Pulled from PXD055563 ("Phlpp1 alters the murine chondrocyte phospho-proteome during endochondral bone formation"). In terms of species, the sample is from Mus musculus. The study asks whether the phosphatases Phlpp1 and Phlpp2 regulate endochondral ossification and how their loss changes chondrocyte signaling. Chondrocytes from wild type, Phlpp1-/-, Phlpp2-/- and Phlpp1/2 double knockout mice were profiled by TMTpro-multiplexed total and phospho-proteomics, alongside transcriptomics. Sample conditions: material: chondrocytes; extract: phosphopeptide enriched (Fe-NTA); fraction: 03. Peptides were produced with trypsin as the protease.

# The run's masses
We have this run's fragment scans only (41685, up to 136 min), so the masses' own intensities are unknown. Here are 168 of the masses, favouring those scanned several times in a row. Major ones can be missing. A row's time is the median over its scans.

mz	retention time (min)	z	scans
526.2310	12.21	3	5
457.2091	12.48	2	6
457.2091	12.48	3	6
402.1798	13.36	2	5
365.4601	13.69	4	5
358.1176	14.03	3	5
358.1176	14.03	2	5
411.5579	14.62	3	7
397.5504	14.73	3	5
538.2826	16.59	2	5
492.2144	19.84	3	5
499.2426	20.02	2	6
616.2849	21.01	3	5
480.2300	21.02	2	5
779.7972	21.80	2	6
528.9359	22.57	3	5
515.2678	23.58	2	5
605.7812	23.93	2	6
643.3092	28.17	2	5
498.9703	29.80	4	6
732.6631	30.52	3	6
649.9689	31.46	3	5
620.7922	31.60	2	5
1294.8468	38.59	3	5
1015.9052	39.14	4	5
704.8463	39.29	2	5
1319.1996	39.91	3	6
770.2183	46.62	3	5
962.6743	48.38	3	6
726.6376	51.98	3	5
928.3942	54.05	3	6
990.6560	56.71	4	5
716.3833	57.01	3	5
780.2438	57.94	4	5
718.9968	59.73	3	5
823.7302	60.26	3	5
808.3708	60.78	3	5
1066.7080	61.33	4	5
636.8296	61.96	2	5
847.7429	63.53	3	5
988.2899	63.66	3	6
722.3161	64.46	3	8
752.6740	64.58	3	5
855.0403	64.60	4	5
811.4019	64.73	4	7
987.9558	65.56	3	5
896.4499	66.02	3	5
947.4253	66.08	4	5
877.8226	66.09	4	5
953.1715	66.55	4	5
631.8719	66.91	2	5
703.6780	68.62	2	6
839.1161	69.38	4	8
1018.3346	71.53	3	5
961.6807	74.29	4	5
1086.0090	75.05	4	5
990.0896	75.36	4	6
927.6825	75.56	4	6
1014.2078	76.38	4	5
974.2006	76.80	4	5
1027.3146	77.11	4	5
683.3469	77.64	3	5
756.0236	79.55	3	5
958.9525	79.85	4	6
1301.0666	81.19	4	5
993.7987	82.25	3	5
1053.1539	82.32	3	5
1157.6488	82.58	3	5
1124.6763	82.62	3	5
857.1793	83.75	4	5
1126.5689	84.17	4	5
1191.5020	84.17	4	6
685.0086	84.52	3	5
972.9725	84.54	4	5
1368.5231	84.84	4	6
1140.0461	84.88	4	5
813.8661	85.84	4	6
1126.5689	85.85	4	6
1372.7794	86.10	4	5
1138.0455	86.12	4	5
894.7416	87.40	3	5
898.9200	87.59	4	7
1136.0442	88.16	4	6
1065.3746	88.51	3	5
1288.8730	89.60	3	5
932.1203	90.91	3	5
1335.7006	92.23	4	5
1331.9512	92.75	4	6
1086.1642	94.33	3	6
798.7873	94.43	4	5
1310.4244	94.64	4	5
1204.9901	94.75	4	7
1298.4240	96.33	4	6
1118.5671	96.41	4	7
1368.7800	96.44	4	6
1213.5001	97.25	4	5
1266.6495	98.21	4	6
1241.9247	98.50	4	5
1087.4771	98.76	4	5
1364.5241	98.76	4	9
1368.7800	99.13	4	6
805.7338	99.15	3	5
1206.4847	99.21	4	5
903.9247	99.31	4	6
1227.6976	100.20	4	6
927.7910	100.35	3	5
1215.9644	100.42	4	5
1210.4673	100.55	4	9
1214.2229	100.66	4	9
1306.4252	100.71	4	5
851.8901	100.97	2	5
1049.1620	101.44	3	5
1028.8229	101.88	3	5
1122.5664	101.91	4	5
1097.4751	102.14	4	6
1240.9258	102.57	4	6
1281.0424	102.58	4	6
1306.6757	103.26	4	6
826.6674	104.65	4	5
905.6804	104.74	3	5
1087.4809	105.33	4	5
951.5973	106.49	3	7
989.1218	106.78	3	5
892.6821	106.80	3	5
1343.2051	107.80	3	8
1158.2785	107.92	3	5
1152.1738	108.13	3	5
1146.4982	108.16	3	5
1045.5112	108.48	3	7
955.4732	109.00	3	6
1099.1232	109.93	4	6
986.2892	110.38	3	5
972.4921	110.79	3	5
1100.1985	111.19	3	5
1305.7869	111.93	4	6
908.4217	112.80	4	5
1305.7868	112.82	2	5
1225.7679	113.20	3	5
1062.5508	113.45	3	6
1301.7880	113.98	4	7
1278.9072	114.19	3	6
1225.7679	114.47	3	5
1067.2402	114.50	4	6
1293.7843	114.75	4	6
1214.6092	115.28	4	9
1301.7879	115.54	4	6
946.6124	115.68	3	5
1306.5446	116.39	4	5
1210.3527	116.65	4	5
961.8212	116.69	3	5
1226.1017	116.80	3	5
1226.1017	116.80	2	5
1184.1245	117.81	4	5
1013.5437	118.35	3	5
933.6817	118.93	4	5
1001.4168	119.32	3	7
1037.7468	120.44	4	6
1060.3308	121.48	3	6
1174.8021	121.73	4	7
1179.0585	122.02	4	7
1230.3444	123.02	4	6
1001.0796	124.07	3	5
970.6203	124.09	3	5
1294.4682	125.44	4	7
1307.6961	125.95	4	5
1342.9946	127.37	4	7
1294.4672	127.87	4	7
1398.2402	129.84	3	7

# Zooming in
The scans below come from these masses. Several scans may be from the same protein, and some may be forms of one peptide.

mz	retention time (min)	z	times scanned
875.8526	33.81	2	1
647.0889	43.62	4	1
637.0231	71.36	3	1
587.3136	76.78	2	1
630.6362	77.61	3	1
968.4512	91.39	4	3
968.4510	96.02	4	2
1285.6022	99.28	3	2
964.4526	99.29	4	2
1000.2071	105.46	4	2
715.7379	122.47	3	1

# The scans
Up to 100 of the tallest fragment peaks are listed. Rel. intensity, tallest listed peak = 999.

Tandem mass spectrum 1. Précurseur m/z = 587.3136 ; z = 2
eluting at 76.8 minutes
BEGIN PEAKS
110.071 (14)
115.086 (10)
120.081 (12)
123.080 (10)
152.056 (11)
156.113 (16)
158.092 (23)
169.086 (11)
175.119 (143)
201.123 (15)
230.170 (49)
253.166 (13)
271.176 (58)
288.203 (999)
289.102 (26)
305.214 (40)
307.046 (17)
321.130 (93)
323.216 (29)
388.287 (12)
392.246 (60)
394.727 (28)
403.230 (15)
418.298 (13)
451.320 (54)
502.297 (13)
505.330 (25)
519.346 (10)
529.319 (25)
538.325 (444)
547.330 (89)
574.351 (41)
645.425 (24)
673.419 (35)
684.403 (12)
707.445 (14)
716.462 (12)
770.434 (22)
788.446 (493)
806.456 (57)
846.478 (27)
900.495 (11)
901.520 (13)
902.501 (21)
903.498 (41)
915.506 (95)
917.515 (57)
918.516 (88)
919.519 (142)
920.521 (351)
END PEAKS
Assignment: [TMTpro]-SIS[Phospho]VDIR, 99%
What each peak is:
m/z 175.119: y_1
m/z 288.203: y_2
m/z 403.230: y_3
m/z 502.297: y_4
m/z 392.246: b_1
m/z 505.330: b_2
m/z 158.092: y_1-NH3
m/z 271.176: y_2-NH3
m/z 684.403: y_6-H3PO4
m/z 574.351: b_3-H3PO4
m/z 673.419: b_4-H3PO4
m/z 788.446: b_5-H3PO4
m/z 538.325: parent-H3PO4++
m/z 305.214: whole tag

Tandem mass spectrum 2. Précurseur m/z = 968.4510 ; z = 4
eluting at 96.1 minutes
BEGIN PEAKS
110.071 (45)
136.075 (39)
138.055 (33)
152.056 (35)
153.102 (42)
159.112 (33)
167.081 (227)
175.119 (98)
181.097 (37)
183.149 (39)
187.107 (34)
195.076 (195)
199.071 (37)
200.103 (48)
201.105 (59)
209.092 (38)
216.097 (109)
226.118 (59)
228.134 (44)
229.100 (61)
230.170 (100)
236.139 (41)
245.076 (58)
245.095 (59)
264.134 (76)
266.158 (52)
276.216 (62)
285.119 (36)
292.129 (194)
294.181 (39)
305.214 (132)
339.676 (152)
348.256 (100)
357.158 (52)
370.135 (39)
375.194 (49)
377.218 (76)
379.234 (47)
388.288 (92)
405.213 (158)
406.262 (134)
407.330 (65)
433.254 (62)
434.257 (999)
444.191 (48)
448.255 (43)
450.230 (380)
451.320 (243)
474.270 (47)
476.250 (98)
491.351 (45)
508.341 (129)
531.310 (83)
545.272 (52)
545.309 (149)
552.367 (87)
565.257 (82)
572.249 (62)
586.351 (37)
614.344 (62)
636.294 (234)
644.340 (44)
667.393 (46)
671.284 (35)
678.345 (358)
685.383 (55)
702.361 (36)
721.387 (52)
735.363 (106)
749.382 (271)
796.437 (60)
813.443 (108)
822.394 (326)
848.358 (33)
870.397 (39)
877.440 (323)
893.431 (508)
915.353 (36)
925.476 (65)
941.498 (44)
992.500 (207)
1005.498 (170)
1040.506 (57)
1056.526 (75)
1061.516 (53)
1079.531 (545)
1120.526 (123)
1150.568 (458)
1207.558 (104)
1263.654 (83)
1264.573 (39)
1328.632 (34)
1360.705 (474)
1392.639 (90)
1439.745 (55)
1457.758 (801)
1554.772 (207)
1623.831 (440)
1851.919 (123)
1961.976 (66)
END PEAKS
Assignment: [TMTpro]-EPM[Oxidation]AQQDSGQNTSVQPMPS[Phospho]PPLASVASVADSSTR, 99%
What each peak is:
m/z 175.119: y_1
m/z 450.230: y_4
m/z 565.257: y_5
m/z 636.294: y_6
m/z 735.363: y_7
m/z 822.394: y_8
m/z 893.431: y_9
m/z 992.500: y_10
m/z 1079.531: y_11
m/z 1150.568: y_12
m/z 1263.654: y_13
m/z 1360.705: y_14
m/z 1457.758: y_15
m/z 434.257: b_1
m/z 531.310: b_2
m/z 678.345: b_3
m/z 749.382: b_4
m/z 877.440: b_5
m/z 1005.498: b_6
m/z 1120.526: b_7
m/z 1207.558: b_8
m/z 1264.573: b_9
m/z 1392.639: b_10
m/z 1061.516: y_11-H2O
m/z 1439.745: y_15-H2O
m/z 1623.831: y_17-H3PO4
m/z 1851.919: y_19-H3PO4
m/z 614.344: b_3-CH4SO
m/z 685.383: b_4-CH4SO
m/z 813.443: b_5-CH4SO
m/z 941.498: b_6-CH4SO
m/z 1056.526: b_7-CH4SO
m/z 1328.632: b_10-CH4SO
m/z 406.262: a_1
m/z 721.387: a_4
m/z 159.112: internal SV-CO
m/z 187.107: internal SV
m/z 200.103: internal AQ
m/z 201.105: internal PM-CO
m/z 216.097: internal NT
m/z 226.118: internal QP
m/z 228.134: internal VQ
m/z 229.100: internal PM
m/z 245.095: internal PM[Oxidation]
m/z 357.158: internal QPM
m/z 379.234: internal PPLA
m/z 444.191: internal PM[Oxidation]AQ
m/z 572.249: internal PM[Oxidation]AQQ
m/z 305.214: whole tag

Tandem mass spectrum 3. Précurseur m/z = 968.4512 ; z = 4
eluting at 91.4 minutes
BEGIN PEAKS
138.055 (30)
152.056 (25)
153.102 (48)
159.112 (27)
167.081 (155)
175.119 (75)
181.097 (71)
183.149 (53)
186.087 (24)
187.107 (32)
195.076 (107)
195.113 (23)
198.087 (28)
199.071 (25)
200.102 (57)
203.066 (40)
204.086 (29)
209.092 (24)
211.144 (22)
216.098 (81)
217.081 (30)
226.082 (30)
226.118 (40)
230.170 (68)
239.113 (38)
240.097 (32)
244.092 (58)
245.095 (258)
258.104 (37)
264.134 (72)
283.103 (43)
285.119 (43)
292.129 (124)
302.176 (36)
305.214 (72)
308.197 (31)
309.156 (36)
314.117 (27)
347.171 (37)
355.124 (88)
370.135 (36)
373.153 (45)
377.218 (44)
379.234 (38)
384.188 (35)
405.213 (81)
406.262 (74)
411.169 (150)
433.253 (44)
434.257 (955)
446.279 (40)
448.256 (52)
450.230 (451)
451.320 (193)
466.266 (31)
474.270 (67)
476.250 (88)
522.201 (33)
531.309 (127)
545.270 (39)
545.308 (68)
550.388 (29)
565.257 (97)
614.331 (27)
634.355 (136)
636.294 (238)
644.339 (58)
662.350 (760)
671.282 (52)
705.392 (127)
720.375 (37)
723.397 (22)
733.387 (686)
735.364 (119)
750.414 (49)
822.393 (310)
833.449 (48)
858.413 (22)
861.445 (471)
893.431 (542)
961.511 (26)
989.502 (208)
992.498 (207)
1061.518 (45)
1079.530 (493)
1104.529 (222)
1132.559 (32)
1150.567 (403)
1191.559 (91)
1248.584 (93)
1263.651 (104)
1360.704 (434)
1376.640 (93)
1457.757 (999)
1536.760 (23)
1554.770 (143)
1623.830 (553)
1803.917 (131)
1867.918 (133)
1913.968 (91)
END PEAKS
Same precursor as scan 2, but 5 min earlier. A modification may sit on another residue here, which would move the fragments between the two sites. The peaks in common include that scan's y_8, y_9, y_10, y_11, y_12, y_13, y_14 and y_15.
Assignment: [TMTpro]-EPMAQQDSGQNTSVQPM[Oxidation]PS[Phospho]PPLASVASVADSSTR, 99%
What each peak is:
m/z 175.119: y_1
m/z 450.230: y_4
m/z 565.257: y_5
m/z 636.294: y_6
m/z 735.364: y_7
m/z 822.393: y_8
m/z 893.431: y_9
m/z 992.498: y_10
m/z 1079.530: y_11
m/z 1150.567: y_12
m/z 1263.651: y_13
m/z 1360.704: y_14
m/z 1457.757: y_15
m/z 434.257: b_1
m/z 531.309: b_2
m/z 662.350: b_3
m/z 733.387: b_4
m/z 861.445: b_5
m/z 989.502: b_6
m/z 1104.529: b_7
m/z 1191.559: b_8
m/z 1248.584: b_9
m/z 1376.640: b_10
m/z 1061.518: y_11-H2O
m/z 1132.559: y_12-H2O
m/z 720.375: y_15-H2O++
m/z 1623.830: y_17-H3PO4
m/z 1867.918: y_19-H3PO4
m/z 644.339: b_3-H2O
m/z 406.262: a_1
m/z 634.355: a_3
m/z 705.392: a_4
m/z 833.449: a_5
m/z 961.511: a_6
m/z 159.112: internal SV-CO
m/z 183.149: internal PL-CO
m/z 186.087: internal GQ
m/z 187.107: internal SV
m/z 195.113: internal PP
m/z 198.087: internal NT-H2O
m/z 200.102: internal AQ
m/z 203.066: internal DS
m/z 211.144: internal PL
m/z 216.098: internal NT
m/z 226.118: internal QP
m/z 244.092: internal QD
m/z 245.095: internal PM[Oxidation]
m/z 308.197: internal PPL
m/z 373.153: internal QPM[Oxidation]
m/z 379.234: internal PPLA
m/z 466.266: internal PPLAS
m/z 671.282: internal PMAQQD
m/z 305.214: whole tag

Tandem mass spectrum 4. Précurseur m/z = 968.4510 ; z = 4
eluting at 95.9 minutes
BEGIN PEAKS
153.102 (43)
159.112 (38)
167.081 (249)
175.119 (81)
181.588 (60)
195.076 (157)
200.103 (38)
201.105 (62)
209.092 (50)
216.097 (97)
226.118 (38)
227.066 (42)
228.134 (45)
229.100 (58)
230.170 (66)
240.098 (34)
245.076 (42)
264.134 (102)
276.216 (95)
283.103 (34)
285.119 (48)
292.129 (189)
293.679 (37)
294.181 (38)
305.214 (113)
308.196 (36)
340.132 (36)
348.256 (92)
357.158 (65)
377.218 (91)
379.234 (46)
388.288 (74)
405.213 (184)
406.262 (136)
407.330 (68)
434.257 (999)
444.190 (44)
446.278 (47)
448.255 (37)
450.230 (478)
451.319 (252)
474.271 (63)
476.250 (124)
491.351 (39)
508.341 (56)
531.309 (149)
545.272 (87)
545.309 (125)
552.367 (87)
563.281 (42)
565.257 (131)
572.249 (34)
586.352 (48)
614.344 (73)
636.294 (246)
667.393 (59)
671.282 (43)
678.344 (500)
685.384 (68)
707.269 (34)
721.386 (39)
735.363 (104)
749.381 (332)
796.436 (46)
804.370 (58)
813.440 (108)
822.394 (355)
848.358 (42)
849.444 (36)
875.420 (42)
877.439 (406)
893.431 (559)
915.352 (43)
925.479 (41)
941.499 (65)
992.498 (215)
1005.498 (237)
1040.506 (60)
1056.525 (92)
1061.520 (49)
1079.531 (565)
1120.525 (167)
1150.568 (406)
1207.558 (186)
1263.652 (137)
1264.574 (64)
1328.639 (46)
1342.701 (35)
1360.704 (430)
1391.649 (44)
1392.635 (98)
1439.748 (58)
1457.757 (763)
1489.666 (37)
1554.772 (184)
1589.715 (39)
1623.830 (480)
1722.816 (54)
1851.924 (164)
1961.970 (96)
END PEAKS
Same precursor as scan 2 and at about the same time. Shared peaks include scan 2's y_8, y_9, y_10, y_11, y_12, y_13, y_14 and y_15.
Assignment: [TMTpro]-EPM[Oxidation]AQQDSGQNTSVQPMPS[Phospho]PPLASVASVADSSTR, 99%
What each peak is:
m/z 175.119: y_1
m/z 450.230: y_4
m/z 565.257: y_5
m/z 636.294: y_6
m/z 735.363: y_7
m/z 822.394: y_8
m/z 893.431: y_9
m/z 992.498: y_10
m/z 1079.531: y_11
m/z 1150.568: y_12
m/z 1263.652: y_13
m/z 1360.704: y_14
m/z 1457.757: y_15
m/z 434.257: b_1
m/z 531.309: b_2
m/z 678.344: b_3
m/z 749.381: b_4
m/z 877.439: b_5
m/z 1005.498: b_6
m/z 1120.525: b_7
m/z 1207.558: b_8
m/z 1264.574: b_9
m/z 1392.635: b_10
m/z 875.420: y_9-H2O
m/z 1061.520: y_11-H2O
m/z 1342.701: y_14-H2O
m/z 1439.748: y_15-H2O
m/z 1623.830: y_17-H3PO4
m/z 1851.924: y_19-H3PO4
m/z 614.344: b_3-CH4SO
m/z 685.384: b_4-CH4SO
m/z 813.440: b_5-CH4SO
m/z 941.499: b_6-CH4SO
m/z 1056.525: b_7-CH4SO
m/z 1328.639: b_10-CH4SO
m/z 1589.715: b_12-H2O
m/z 406.262: a_1
m/z 721.386: a_4
m/z 849.444: a_5
m/z 200.103: internal AQ
m/z 201.105: internal PM-CO
m/z 216.097: internal NT
m/z 226.118: internal QP
m/z 228.134: internal VQ
m/z 229.100: internal PM
m/z 308.196: internal PPL
m/z 357.158: internal QPM
m/z 379.234: internal PPLA
m/z 444.190: internal PM[Oxidation]AQ
m/z 572.249: internal PM[Oxidation]AQQ
m/z 305.214: whole tag

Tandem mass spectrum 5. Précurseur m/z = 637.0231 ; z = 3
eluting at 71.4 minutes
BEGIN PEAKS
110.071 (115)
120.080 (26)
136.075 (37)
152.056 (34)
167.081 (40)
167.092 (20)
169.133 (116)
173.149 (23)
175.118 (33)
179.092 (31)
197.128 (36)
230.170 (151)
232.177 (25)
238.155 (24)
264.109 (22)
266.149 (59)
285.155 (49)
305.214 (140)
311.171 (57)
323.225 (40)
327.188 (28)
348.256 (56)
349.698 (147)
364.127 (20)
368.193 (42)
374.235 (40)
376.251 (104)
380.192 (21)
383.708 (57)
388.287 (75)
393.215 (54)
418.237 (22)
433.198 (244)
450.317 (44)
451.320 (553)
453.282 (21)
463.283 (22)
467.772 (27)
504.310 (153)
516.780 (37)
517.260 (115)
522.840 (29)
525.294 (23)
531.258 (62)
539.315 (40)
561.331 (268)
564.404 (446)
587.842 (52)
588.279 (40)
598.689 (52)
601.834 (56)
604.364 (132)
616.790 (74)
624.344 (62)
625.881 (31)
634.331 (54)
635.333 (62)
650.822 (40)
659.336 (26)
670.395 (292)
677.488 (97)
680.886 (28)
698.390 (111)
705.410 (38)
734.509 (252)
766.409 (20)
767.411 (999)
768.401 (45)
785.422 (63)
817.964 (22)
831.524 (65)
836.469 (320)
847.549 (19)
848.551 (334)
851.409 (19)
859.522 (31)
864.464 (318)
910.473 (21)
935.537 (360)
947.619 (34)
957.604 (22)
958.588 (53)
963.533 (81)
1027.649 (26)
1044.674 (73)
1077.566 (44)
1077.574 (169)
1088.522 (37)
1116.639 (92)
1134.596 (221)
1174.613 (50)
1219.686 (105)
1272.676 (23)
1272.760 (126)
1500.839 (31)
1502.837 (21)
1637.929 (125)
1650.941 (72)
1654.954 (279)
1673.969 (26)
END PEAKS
Assignment: [TMTpro]-AQGHS[Phospho]PVNGLLK[TMTpro], 99%
What each peak is:
m/z 451.320: y_1
m/z 564.404: y_2
m/z 677.488: y_3
m/z 734.509: y_4
m/z 848.551: y_5
m/z 947.619: y_6
m/z 1044.674: y_7
m/z 522.840: y_7++
m/z 767.411: y_11++
m/z 376.251: b_1
m/z 504.310: b_2
m/z 561.331: b_3
m/z 698.390: b_4
m/z 349.698: b_4++
m/z 433.198: b_5++
m/z 531.258: b_7++
m/z 588.279: b_8++
m/z 616.790: b_9++
m/z 831.524: y_5-NH3
m/z 1027.649: y_7-NH3
m/z 625.881: y_9-H3PO4++
m/z 864.464: b_6-H3PO4
m/z 963.533: b_7-H3PO4
m/z 1077.574: b_8-H3PO4
m/z 1134.596: b_9-H3PO4
m/z 624.344: b_10-H3PO4++
m/z 680.886: b_11-H3PO4++
m/z 348.256: a_1
m/z 670.395: a_4
m/z 604.364: parent-H3PO4+++
m/z 169.133: internal PV-CO
m/z 197.128: internal PV
m/z 285.155: internal NGL
m/z 311.171: internal PVN
m/z 364.127: internal S[Phospho]PV
m/z 368.193: internal PVNG
m/z 110.071: Imm-H
m/z 305.214: whole tag

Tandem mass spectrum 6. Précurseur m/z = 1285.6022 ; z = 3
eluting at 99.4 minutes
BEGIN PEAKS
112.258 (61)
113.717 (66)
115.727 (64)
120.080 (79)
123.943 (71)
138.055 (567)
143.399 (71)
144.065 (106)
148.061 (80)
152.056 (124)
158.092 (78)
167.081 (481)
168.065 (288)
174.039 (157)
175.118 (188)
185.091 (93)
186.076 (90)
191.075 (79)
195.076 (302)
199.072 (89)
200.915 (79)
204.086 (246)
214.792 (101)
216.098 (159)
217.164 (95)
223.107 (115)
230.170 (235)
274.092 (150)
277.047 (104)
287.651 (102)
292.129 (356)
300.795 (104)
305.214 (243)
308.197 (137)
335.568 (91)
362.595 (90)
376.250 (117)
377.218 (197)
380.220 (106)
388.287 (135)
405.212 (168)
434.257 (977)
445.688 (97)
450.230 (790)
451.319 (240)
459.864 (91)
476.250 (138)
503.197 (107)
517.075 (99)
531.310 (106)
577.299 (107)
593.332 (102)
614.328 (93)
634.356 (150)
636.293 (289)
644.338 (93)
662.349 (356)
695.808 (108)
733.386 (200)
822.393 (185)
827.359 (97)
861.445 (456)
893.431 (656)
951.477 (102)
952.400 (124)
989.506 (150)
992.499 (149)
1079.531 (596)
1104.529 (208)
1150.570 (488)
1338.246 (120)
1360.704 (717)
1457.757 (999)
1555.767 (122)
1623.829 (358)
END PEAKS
Compared with scan 2, the neutral mass is about 15.99 Da lighter. Recurring here: that scan's y_6, y_8, y_9, y_10, y_11, y_12, y_14 and y_15. Moved by the same mass: that scan's b_3 to 662.349, b_4 to 733.386, b_5 to 861.445, b_6 to 989.506, b_7 to 1104.529.
Assignment: [TMTpro]-EPMAQQDSGQNTSVQPMPS[Phospho]PPLASVASVADSSTR, 85%; alternatively [TMTpro]-EPMAQQDS[Phospho]GQNTSVQPMPSPPLASVASVADSSTR, 10%
Same sequence; the site is what is uncertain.
What each peak is, taking the likeliest candidate:
m/z 175.118: y_1
m/z 450.230: y_4
m/z 636.293: y_6
m/z 822.393: y_8
m/z 893.431: y_9
m/z 992.499: y_10
m/z 1079.531: y_11
m/z 1150.570: y_12
m/z 1360.704: y_14
m/z 1457.757: y_15
m/z 434.257: b_1
m/z 531.310: b_2
m/z 662.349: b_3
m/z 733.386: b_4
m/z 861.445: b_5
m/z 989.506: b_6
m/z 1104.529: b_7
m/z 158.092: y_1-NH3
m/z 1623.829: y_17-H3PO4
m/z 644.338: b_3-H2O
m/z 634.356: a_3
m/z 216.098: internal NT
m/z 308.197: internal PPL
m/z 305.214: whole tag

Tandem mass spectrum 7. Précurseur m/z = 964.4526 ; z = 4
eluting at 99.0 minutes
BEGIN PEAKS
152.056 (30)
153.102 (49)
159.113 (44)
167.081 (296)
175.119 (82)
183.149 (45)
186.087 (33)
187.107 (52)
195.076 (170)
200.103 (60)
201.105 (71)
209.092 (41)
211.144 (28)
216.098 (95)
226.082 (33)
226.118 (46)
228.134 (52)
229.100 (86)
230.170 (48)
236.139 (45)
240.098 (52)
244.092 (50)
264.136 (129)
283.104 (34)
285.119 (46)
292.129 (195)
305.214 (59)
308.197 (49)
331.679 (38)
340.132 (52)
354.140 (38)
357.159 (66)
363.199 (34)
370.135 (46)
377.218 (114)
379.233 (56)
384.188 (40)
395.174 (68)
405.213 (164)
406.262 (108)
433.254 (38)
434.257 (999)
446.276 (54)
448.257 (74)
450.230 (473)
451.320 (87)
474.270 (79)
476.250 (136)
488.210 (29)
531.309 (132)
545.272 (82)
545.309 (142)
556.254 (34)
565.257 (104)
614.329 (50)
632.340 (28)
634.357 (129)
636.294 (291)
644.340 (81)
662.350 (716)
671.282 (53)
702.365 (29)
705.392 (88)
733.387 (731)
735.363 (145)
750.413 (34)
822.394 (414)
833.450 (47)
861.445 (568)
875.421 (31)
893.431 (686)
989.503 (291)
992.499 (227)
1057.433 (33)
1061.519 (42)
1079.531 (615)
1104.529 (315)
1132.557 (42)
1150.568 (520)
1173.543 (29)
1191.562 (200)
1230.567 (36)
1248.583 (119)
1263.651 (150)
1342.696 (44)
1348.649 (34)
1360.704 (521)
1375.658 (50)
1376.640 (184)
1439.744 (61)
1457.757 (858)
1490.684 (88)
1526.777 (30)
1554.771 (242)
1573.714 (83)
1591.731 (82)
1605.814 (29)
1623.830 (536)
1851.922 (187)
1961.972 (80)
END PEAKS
The same neutral mass as scan 6, at another charge and at about the same time. Recurring here: scan 6's y_6, y_8, y_9, y_10, y_11, y_12, y_14 and y_15.
Assignment: [TMTpro]-EPMAQQDSGQNTSVQPMPS[Phospho]PPLASVASVADSSTR, 99%
What each peak is:
m/z 175.119: y_1
m/z 363.199: y_3
m/z 450.230: y_4
m/z 565.257: y_5
m/z 636.294: y_6
m/z 735.363: y_7
m/z 822.394: y_8
m/z 893.431: y_9
m/z 992.499: y_10
m/z 1079.531: y_11
m/z 1150.568: y_12
m/z 1263.651: y_13
m/z 1360.704: y_14
m/z 1457.757: y_15
m/z 434.257: b_1
m/z 531.309: b_2
m/z 662.350: b_3
m/z 733.387: b_4
m/z 861.445: b_5
m/z 989.503: b_6
m/z 1104.529: b_7
m/z 1191.562: b_8
m/z 1248.583: b_9
m/z 1376.640: b_10
m/z 1490.684: b_11
m/z 1591.731: b_12
m/z 875.421: y_9-H2O
m/z 1061.519: y_11-H2O
m/z 1342.696: y_14-H2O
m/z 1439.744: y_15-H2O
m/z 1526.777: y_16-H3PO4
m/z 1623.830: y_17-H3PO4
m/z 1851.922: y_19-H3PO4
m/z 644.340: b_3-H2O
m/z 1173.543: b_8-H2O
m/z 1230.567: b_9-H2O
m/z 1573.714: b_12-H2O
m/z 406.262: a_1
m/z 634.357: a_3
m/z 705.392: a_4
m/z 833.450: a_5
m/z 1348.649: a_10
m/z 159.113: internal SV-CO
m/z 183.149: internal PL-CO
m/z 186.087: internal GQ
m/z 187.107: internal SV
m/z 200.103: internal AQ
m/z 201.105: internal PM-CO
m/z 211.144: internal PL
m/z 216.098: internal NT
m/z 226.118: internal QP
m/z 228.134: internal VQ
m/z 229.100: internal PM
m/z 244.092: internal QD
m/z 308.197: internal PPL
m/z 357.159: internal QPM
m/z 379.233: internal PPLA
m/z 556.254: internal PMAQQ
m/z 671.282: internal PMAQQD
m/z 305.214: whole tag

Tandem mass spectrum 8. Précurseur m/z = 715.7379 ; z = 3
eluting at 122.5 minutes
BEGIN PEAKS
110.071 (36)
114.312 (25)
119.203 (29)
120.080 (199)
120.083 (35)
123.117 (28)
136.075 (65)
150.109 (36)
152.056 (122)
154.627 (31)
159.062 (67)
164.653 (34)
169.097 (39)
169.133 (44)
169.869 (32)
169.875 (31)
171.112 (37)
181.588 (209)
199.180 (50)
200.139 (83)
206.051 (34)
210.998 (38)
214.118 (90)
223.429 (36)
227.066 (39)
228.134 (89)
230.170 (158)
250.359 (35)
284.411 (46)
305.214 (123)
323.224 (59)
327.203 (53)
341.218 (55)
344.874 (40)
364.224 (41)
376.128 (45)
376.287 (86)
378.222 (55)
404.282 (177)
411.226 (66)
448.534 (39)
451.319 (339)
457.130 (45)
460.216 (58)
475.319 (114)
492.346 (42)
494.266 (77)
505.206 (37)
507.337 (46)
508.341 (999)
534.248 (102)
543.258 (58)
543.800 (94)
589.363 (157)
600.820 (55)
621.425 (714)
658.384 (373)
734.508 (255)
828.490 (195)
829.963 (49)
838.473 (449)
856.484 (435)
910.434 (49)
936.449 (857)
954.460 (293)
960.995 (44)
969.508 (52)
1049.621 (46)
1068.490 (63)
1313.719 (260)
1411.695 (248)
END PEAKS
Assignment: [TMTpro]-VANS[Phospho]PTMVNLLLGK[TMTpro], 99%
What each peak is:
m/z 451.319: y_1
m/z 508.341: y_2
m/z 621.425: y_3
m/z 734.508: y_4
m/z 404.282: b_1
m/z 475.319: b_2
m/z 589.363: b_3
m/z 954.460: b_6
m/z 1411.695: b_10
m/z 658.384: b_4-H3PO4
m/z 856.484: b_6-H3PO4
m/z 936.449: b_6-H2O
m/z 1313.719: b_10-H3PO4
m/z 376.287: a_1
m/z 171.112: internal LG
m/z 200.139: internal NL-CO
m/z 214.118: internal VN
m/z 228.134: internal NL
m/z 327.203: internal VNL
m/z 341.218: internal NLL
m/z 543.258: internal PTMVN
m/z 305.214: whole tag

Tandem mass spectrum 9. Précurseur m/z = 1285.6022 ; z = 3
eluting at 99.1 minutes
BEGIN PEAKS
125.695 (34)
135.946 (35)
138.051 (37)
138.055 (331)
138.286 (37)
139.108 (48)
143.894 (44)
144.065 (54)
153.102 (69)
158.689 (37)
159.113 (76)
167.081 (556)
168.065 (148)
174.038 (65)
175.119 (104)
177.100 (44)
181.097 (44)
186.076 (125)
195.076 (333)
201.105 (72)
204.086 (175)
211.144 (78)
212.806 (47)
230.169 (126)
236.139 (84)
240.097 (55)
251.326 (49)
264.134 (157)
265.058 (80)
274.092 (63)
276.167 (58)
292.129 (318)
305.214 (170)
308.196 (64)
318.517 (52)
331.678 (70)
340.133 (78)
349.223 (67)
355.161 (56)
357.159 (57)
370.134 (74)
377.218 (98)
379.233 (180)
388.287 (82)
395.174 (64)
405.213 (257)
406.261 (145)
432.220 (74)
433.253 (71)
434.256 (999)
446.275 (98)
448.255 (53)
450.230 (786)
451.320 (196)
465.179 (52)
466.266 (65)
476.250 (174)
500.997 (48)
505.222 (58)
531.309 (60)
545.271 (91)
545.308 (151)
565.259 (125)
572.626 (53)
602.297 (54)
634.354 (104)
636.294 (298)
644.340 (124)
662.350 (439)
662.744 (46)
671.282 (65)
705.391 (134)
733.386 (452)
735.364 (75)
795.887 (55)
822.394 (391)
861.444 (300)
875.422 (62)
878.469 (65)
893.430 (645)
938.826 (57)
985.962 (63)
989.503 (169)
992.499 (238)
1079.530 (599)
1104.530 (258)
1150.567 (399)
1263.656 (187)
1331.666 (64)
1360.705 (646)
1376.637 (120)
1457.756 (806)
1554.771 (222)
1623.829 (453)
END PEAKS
Same precursor as scan 6 and at about the same time. The peaks in common include that scan's y_6, y_8, y_9, y_10, y_11, y_12, y_14 and y_15.
Assignment: [TMTpro]-EPMAQQDSGQNTSVQPMPS[Phospho]PPLASVASVADSSTR, 98%
What each peak is:
m/z 175.119: y_1
m/z 276.167: y_2
m/z 450.230: y_4
m/z 565.259: y_5
m/z 636.294: y_6
m/z 735.364: y_7
m/z 822.394: y_8
m/z 893.430: y_9
m/z 992.499: y_10
m/z 1079.530: y_11
m/z 1150.567: y_12
m/z 1263.656: y_13
m/z 1360.705: y_14
m/z 1457.756: y_15
m/z 434.256: b_1
m/z 531.309: b_2
m/z 662.350: b_3
m/z 733.386: b_4
m/z 861.444: b_5
m/z 989.503: b_6
m/z 1104.530: b_7
m/z 1376.637: b_10
m/z 432.220: y_4-H2O
m/z 875.422: y_9-H2O
m/z 1623.829: y_17-H3PO4
m/z 644.340: b_3-H2O
m/z 406.261: a_1
m/z 634.354: a_3
m/z 705.391: a_4
m/z 211.144: internal PL
m/z 265.058: internal PS[Phospho]
m/z 308.196: internal PPL
m/z 357.159: internal QPM
m/z 379.233: internal PPLA
m/z 466.266: internal PPLAS
m/z 671.282: internal PMAQQD
m/z 305.214: whole tag

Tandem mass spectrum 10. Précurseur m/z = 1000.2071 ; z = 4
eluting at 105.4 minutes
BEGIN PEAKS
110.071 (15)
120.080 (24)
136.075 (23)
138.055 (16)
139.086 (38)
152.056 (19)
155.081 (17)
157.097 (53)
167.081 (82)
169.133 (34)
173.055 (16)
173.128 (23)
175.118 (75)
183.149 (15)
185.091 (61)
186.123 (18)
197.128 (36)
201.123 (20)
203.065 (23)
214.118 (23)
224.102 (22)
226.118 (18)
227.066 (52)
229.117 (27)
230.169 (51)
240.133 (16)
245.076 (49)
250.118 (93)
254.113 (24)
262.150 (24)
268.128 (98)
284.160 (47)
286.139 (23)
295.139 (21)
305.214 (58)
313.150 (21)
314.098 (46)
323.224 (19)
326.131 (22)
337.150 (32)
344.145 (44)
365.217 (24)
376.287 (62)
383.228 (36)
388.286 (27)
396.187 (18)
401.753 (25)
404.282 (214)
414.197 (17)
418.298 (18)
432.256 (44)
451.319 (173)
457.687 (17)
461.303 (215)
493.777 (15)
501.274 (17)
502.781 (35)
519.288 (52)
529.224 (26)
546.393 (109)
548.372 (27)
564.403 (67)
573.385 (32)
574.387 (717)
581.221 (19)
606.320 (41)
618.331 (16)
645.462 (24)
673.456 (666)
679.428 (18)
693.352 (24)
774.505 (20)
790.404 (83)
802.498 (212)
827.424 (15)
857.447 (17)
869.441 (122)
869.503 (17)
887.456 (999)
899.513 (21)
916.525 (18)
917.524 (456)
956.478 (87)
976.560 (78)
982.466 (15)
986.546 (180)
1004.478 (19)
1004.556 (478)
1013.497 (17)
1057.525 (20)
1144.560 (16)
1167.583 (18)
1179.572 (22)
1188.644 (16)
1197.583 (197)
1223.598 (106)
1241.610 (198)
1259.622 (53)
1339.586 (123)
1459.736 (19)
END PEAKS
Assignment: no peptide assigned

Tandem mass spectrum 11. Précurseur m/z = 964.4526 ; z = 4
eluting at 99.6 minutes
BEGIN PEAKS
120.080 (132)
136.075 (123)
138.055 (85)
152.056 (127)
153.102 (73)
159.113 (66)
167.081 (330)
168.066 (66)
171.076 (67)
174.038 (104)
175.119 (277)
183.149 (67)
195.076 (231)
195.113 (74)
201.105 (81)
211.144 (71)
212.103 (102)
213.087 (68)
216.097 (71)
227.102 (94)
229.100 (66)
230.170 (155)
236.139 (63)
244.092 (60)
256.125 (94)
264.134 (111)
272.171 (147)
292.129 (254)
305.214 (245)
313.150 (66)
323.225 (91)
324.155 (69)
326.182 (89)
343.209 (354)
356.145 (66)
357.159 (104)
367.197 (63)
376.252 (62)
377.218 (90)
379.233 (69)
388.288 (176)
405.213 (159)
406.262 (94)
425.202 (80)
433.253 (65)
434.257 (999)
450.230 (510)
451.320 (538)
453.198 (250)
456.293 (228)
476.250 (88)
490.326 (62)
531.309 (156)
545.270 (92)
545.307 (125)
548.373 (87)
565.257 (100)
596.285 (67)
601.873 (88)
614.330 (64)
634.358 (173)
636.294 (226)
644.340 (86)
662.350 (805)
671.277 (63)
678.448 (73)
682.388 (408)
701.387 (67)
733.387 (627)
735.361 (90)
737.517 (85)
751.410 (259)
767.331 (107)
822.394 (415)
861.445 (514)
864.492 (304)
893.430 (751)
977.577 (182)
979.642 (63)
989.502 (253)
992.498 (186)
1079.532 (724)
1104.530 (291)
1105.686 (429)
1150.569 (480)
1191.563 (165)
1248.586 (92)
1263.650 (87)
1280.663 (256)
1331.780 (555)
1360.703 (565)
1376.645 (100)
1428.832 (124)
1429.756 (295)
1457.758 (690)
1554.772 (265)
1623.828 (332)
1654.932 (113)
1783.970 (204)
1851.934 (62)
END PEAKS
Same precursor as scan 7. Shared peaks include that scan's y_8, y_9, y_10, y_11, y_12, y_13, y_14 and y_15.
Assignment: [TMTpro]-EPMAQQDSGQNTSVQPMPS[Phospho]PPLASVASVADSSTR, 90%
What each peak is:
m/z 175.119: y_1
m/z 450.230: y_4
m/z 565.257: y_5
m/z 636.294: y_6
m/z 735.361: y_7
m/z 822.394: y_8
m/z 893.430: y_9
m/z 992.498: y_10
m/z 1079.532: y_11
m/z 1150.569: y_12
m/z 1263.650: y_13
m/z 1360.703: y_14
m/z 1457.758: y_15
m/z 434.257: b_1
m/z 531.309: b_2
m/z 662.350: b_3
m/z 733.387: b_4
m/z 861.445: b_5
m/z 989.502: b_6
m/z 1104.530: b_7
m/z 1191.563: b_8
m/z 1248.586: b_9
m/z 1376.645: b_10
m/z 1623.828: y_17-H3PO4
m/z 1851.934: y_19-H3PO4
m/z 644.340: b_3-H2O
m/z 406.262: a_1
m/z 634.358: a_3
m/z 183.149: internal PL-CO
m/z 195.113: internal PP
m/z 201.105: internal PM-CO
m/z 211.144: internal PL
m/z 216.097: internal NT
m/z 229.100: internal PM
m/z 244.092: internal QD
m/z 357.159: internal QPM
m/z 379.233: internal PPLA
m/z 671.277: internal PMAQQD
m/z 305.214: whole tag

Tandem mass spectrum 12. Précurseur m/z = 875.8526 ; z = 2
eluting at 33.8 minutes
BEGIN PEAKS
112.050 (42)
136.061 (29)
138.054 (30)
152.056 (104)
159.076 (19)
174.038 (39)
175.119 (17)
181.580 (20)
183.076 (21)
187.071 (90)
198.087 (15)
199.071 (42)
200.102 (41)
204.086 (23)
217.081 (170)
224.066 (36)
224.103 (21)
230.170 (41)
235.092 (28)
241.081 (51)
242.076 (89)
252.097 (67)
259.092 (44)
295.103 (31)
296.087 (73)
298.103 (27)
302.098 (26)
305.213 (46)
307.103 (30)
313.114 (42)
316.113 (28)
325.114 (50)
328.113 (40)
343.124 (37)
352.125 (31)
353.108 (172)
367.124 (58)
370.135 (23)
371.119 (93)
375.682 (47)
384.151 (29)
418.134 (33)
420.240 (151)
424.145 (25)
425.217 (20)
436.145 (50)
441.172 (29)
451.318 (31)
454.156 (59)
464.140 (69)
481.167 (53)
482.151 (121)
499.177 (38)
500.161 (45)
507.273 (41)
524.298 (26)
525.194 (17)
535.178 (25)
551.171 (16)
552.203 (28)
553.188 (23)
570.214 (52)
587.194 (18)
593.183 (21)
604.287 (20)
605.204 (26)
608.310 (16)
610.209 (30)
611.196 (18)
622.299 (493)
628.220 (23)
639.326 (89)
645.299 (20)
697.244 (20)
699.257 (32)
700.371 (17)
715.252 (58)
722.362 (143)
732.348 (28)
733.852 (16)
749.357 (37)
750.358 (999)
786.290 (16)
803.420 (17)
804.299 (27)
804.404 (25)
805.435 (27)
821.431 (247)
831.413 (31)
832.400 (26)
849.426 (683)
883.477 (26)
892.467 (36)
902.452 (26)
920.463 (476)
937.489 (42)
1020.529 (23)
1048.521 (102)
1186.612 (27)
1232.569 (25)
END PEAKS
Assignment: [TMTpro]-DSDQVAQS[Phospho]DGEES, 98%
What each peak is:
m/z 235.092: y_2
m/z 420.240: b_1
m/z 507.273: b_2
m/z 622.299: b_3
m/z 750.358: b_4
m/z 849.426: b_5
m/z 920.463: b_6
m/z 1048.521: b_7
m/z 217.081: y_2-H2O
m/z 605.204: y_6-H3PO4
m/z 804.299: y_8-H3PO4
m/z 604.287: b_3-H2O
m/z 732.348: b_4-H2O
m/z 831.413: b_5-H2O
m/z 832.400: b_5-NH3
m/z 902.452: b_6-H2O
m/z 1232.569: b_9-H3PO4
m/z 722.362: a_4
m/z 821.431: a_5
m/z 892.467: a_6
m/z 1020.529: a_7
m/z 159.076: internal GE-CO
m/z 187.071: internal GE
m/z 200.102: internal AQ
m/z 241.081: internal EE-H2O
m/z 259.092: internal EE
m/z 298.103: internal GEE-H2O
m/z 302.098: internal DGE
m/z 316.113: internal GEE
m/z 305.213: whole tag

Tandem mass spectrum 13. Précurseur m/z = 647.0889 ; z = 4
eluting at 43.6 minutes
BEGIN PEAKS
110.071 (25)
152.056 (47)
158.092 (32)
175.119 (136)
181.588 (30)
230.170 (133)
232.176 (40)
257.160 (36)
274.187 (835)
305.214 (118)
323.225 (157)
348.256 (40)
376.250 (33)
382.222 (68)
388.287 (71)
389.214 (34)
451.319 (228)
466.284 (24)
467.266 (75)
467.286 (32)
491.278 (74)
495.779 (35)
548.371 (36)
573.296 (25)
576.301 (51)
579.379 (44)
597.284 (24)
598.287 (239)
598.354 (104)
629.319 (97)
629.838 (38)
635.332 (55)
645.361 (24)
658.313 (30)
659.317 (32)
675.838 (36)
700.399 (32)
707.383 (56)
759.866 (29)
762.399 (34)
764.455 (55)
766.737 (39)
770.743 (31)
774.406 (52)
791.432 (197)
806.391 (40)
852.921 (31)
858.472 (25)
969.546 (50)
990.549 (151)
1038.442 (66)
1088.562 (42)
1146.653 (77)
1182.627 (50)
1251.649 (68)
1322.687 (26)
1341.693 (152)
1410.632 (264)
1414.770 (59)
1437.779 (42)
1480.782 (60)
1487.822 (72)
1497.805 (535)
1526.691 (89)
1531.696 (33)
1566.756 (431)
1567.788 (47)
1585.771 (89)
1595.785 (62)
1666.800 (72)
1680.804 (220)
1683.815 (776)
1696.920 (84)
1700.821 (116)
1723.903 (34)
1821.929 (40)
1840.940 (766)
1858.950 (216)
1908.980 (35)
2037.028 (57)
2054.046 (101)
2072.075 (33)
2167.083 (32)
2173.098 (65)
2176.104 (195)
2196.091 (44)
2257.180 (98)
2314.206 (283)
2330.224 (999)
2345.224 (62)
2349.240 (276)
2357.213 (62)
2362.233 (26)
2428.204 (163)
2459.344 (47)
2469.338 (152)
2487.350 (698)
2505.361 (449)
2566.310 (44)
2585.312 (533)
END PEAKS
Assignment: [TMTpro]-RNSEPAEGLRT[Phospho]PEGQQK[TMTpro], 99%
What each peak is:
m/z 451.319: y_1
m/z 579.379: y_2
m/z 764.455: y_4
m/z 990.549: y_6
m/z 495.779: y_6++
m/z 791.432: b_4
m/z 1088.562: b_7
m/z 573.296: b_8++
m/z 629.838: b_9++
m/z 1414.770: b_10
m/z 1595.785: b_11
m/z 700.399: y_10-H3PO4++
m/z 1696.920: y_13-H3PO4
m/z 645.361: b_3-NH3
m/z 774.406: b_4-NH3
m/z 1497.805: b_11-H3PO4
m/z 1723.903: b_13-H3PO4
m/z 1908.980: b_15-H3PO4
m/z 2037.028: b_16-H3PO4
m/z 1567.788: a_11
m/z 2585.312: parent
m/z 305.214: whole tag

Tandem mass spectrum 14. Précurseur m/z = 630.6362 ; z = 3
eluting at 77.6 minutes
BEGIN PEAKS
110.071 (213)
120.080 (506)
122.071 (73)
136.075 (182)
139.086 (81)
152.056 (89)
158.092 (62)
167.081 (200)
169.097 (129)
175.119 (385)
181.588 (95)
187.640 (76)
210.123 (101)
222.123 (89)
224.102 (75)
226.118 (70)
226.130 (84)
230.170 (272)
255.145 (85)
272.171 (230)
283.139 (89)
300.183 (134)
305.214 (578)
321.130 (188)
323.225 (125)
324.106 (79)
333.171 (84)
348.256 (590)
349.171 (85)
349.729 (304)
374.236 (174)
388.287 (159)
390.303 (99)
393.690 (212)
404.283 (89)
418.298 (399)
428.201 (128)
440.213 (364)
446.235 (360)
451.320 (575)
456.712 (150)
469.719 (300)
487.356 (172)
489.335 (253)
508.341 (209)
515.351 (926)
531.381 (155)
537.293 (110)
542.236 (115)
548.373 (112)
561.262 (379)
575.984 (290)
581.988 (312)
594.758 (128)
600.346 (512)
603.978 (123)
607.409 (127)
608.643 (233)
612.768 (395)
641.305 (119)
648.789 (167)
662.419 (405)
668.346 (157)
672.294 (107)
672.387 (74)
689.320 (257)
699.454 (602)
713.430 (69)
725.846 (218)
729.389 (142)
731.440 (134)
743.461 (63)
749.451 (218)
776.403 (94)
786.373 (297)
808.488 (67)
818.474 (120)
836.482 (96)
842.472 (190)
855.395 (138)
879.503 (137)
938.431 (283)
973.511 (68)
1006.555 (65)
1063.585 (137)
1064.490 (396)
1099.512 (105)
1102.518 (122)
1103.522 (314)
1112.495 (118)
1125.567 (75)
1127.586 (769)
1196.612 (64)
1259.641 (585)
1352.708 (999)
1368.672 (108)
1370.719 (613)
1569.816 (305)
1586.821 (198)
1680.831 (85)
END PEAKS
Assignment: [TMTpro]-PLFSSTS[Phospho]PQDSSPR, 95%
What each peak is:
m/z 175.119: y_1
m/z 272.171: y_2
m/z 446.235: y_4
m/z 561.262: y_5
m/z 689.320: y_6
m/z 786.373: y_7
m/z 393.690: y_7++
m/z 515.351: b_2
m/z 662.419: b_3
m/z 749.451: b_4
m/z 836.482: b_5
m/z 158.092: y_1-NH3
m/z 255.145: y_2-NH3
m/z 672.294: y_6-NH3
m/z 855.395: y_8-H3PO4
m/z 428.201: y_8-H3PO4++
m/z 731.440: b_4-H2O
m/z 818.474: b_5-H2O
m/z 1006.555: b_7-H3PO4
m/z 487.356: a_2
m/z 808.488: a_5
m/z 120.080: Imm-F
m/z 305.214: whole tag

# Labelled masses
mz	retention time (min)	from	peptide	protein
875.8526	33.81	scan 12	[TMTpro]-DSDQVAQS[Phospho]DGEES	Sec31a
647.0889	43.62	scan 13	[TMTpro]-RNSEPAEGLRT[Phospho]PEGQQK[TMTpro]	Daxx
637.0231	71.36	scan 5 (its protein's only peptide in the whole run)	[TMTpro]-AQGHS[Phospho]PVNGLLK[TMTpro]	Ccnl2 (rests on one peptide)
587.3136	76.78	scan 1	[TMTpro]-SIS[Phospho]VDIR	Ankrd11
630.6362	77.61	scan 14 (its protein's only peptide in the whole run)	[TMTpro]-PLFSSTS[Phospho]PQDSSPR	Nfib (rests on one peptide)
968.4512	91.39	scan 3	[TMTpro]-EPMAQQDSGQNTSVQPM[Oxidation]PS[Phospho]PPLASVASVADSSTR	Daxx
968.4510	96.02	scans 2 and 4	[TMTpro]-EPM[Oxidation]AQQDSGQNTSVQPMPS[Phospho]PPLASVASVADSSTR	Daxx
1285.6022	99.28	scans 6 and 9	[TMTpro]-EPMAQQDSGQNTSVQPMPS[Phospho]PPLASVASVADSSTR	Daxx
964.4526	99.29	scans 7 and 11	[TMTpro]-EPMAQQDSGQNTSVQPMPS[Phospho]PPLASVASVADSSTR	Daxx
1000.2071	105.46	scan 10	unassigned	-
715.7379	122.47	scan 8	[TMTpro]-VANS[Phospho]PTMVNLLLGK[TMTpro]	Ankrd11

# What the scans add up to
- Scans 1 and 8: 2 peptides of Ankyrin repeat domain-containing protein 11 (Ankrd11, E9Q4F7). These scans cover residues 273-286 and 1775-1781 of its 2643 residues.
- Scans 2, 3, 4, 6, 7, 9, 11 and 13: 2 peptides of Death domain-associated protein 6 (Daxx, O35613). These scans cover residues 513-529 and 651-684 of its 739 residues.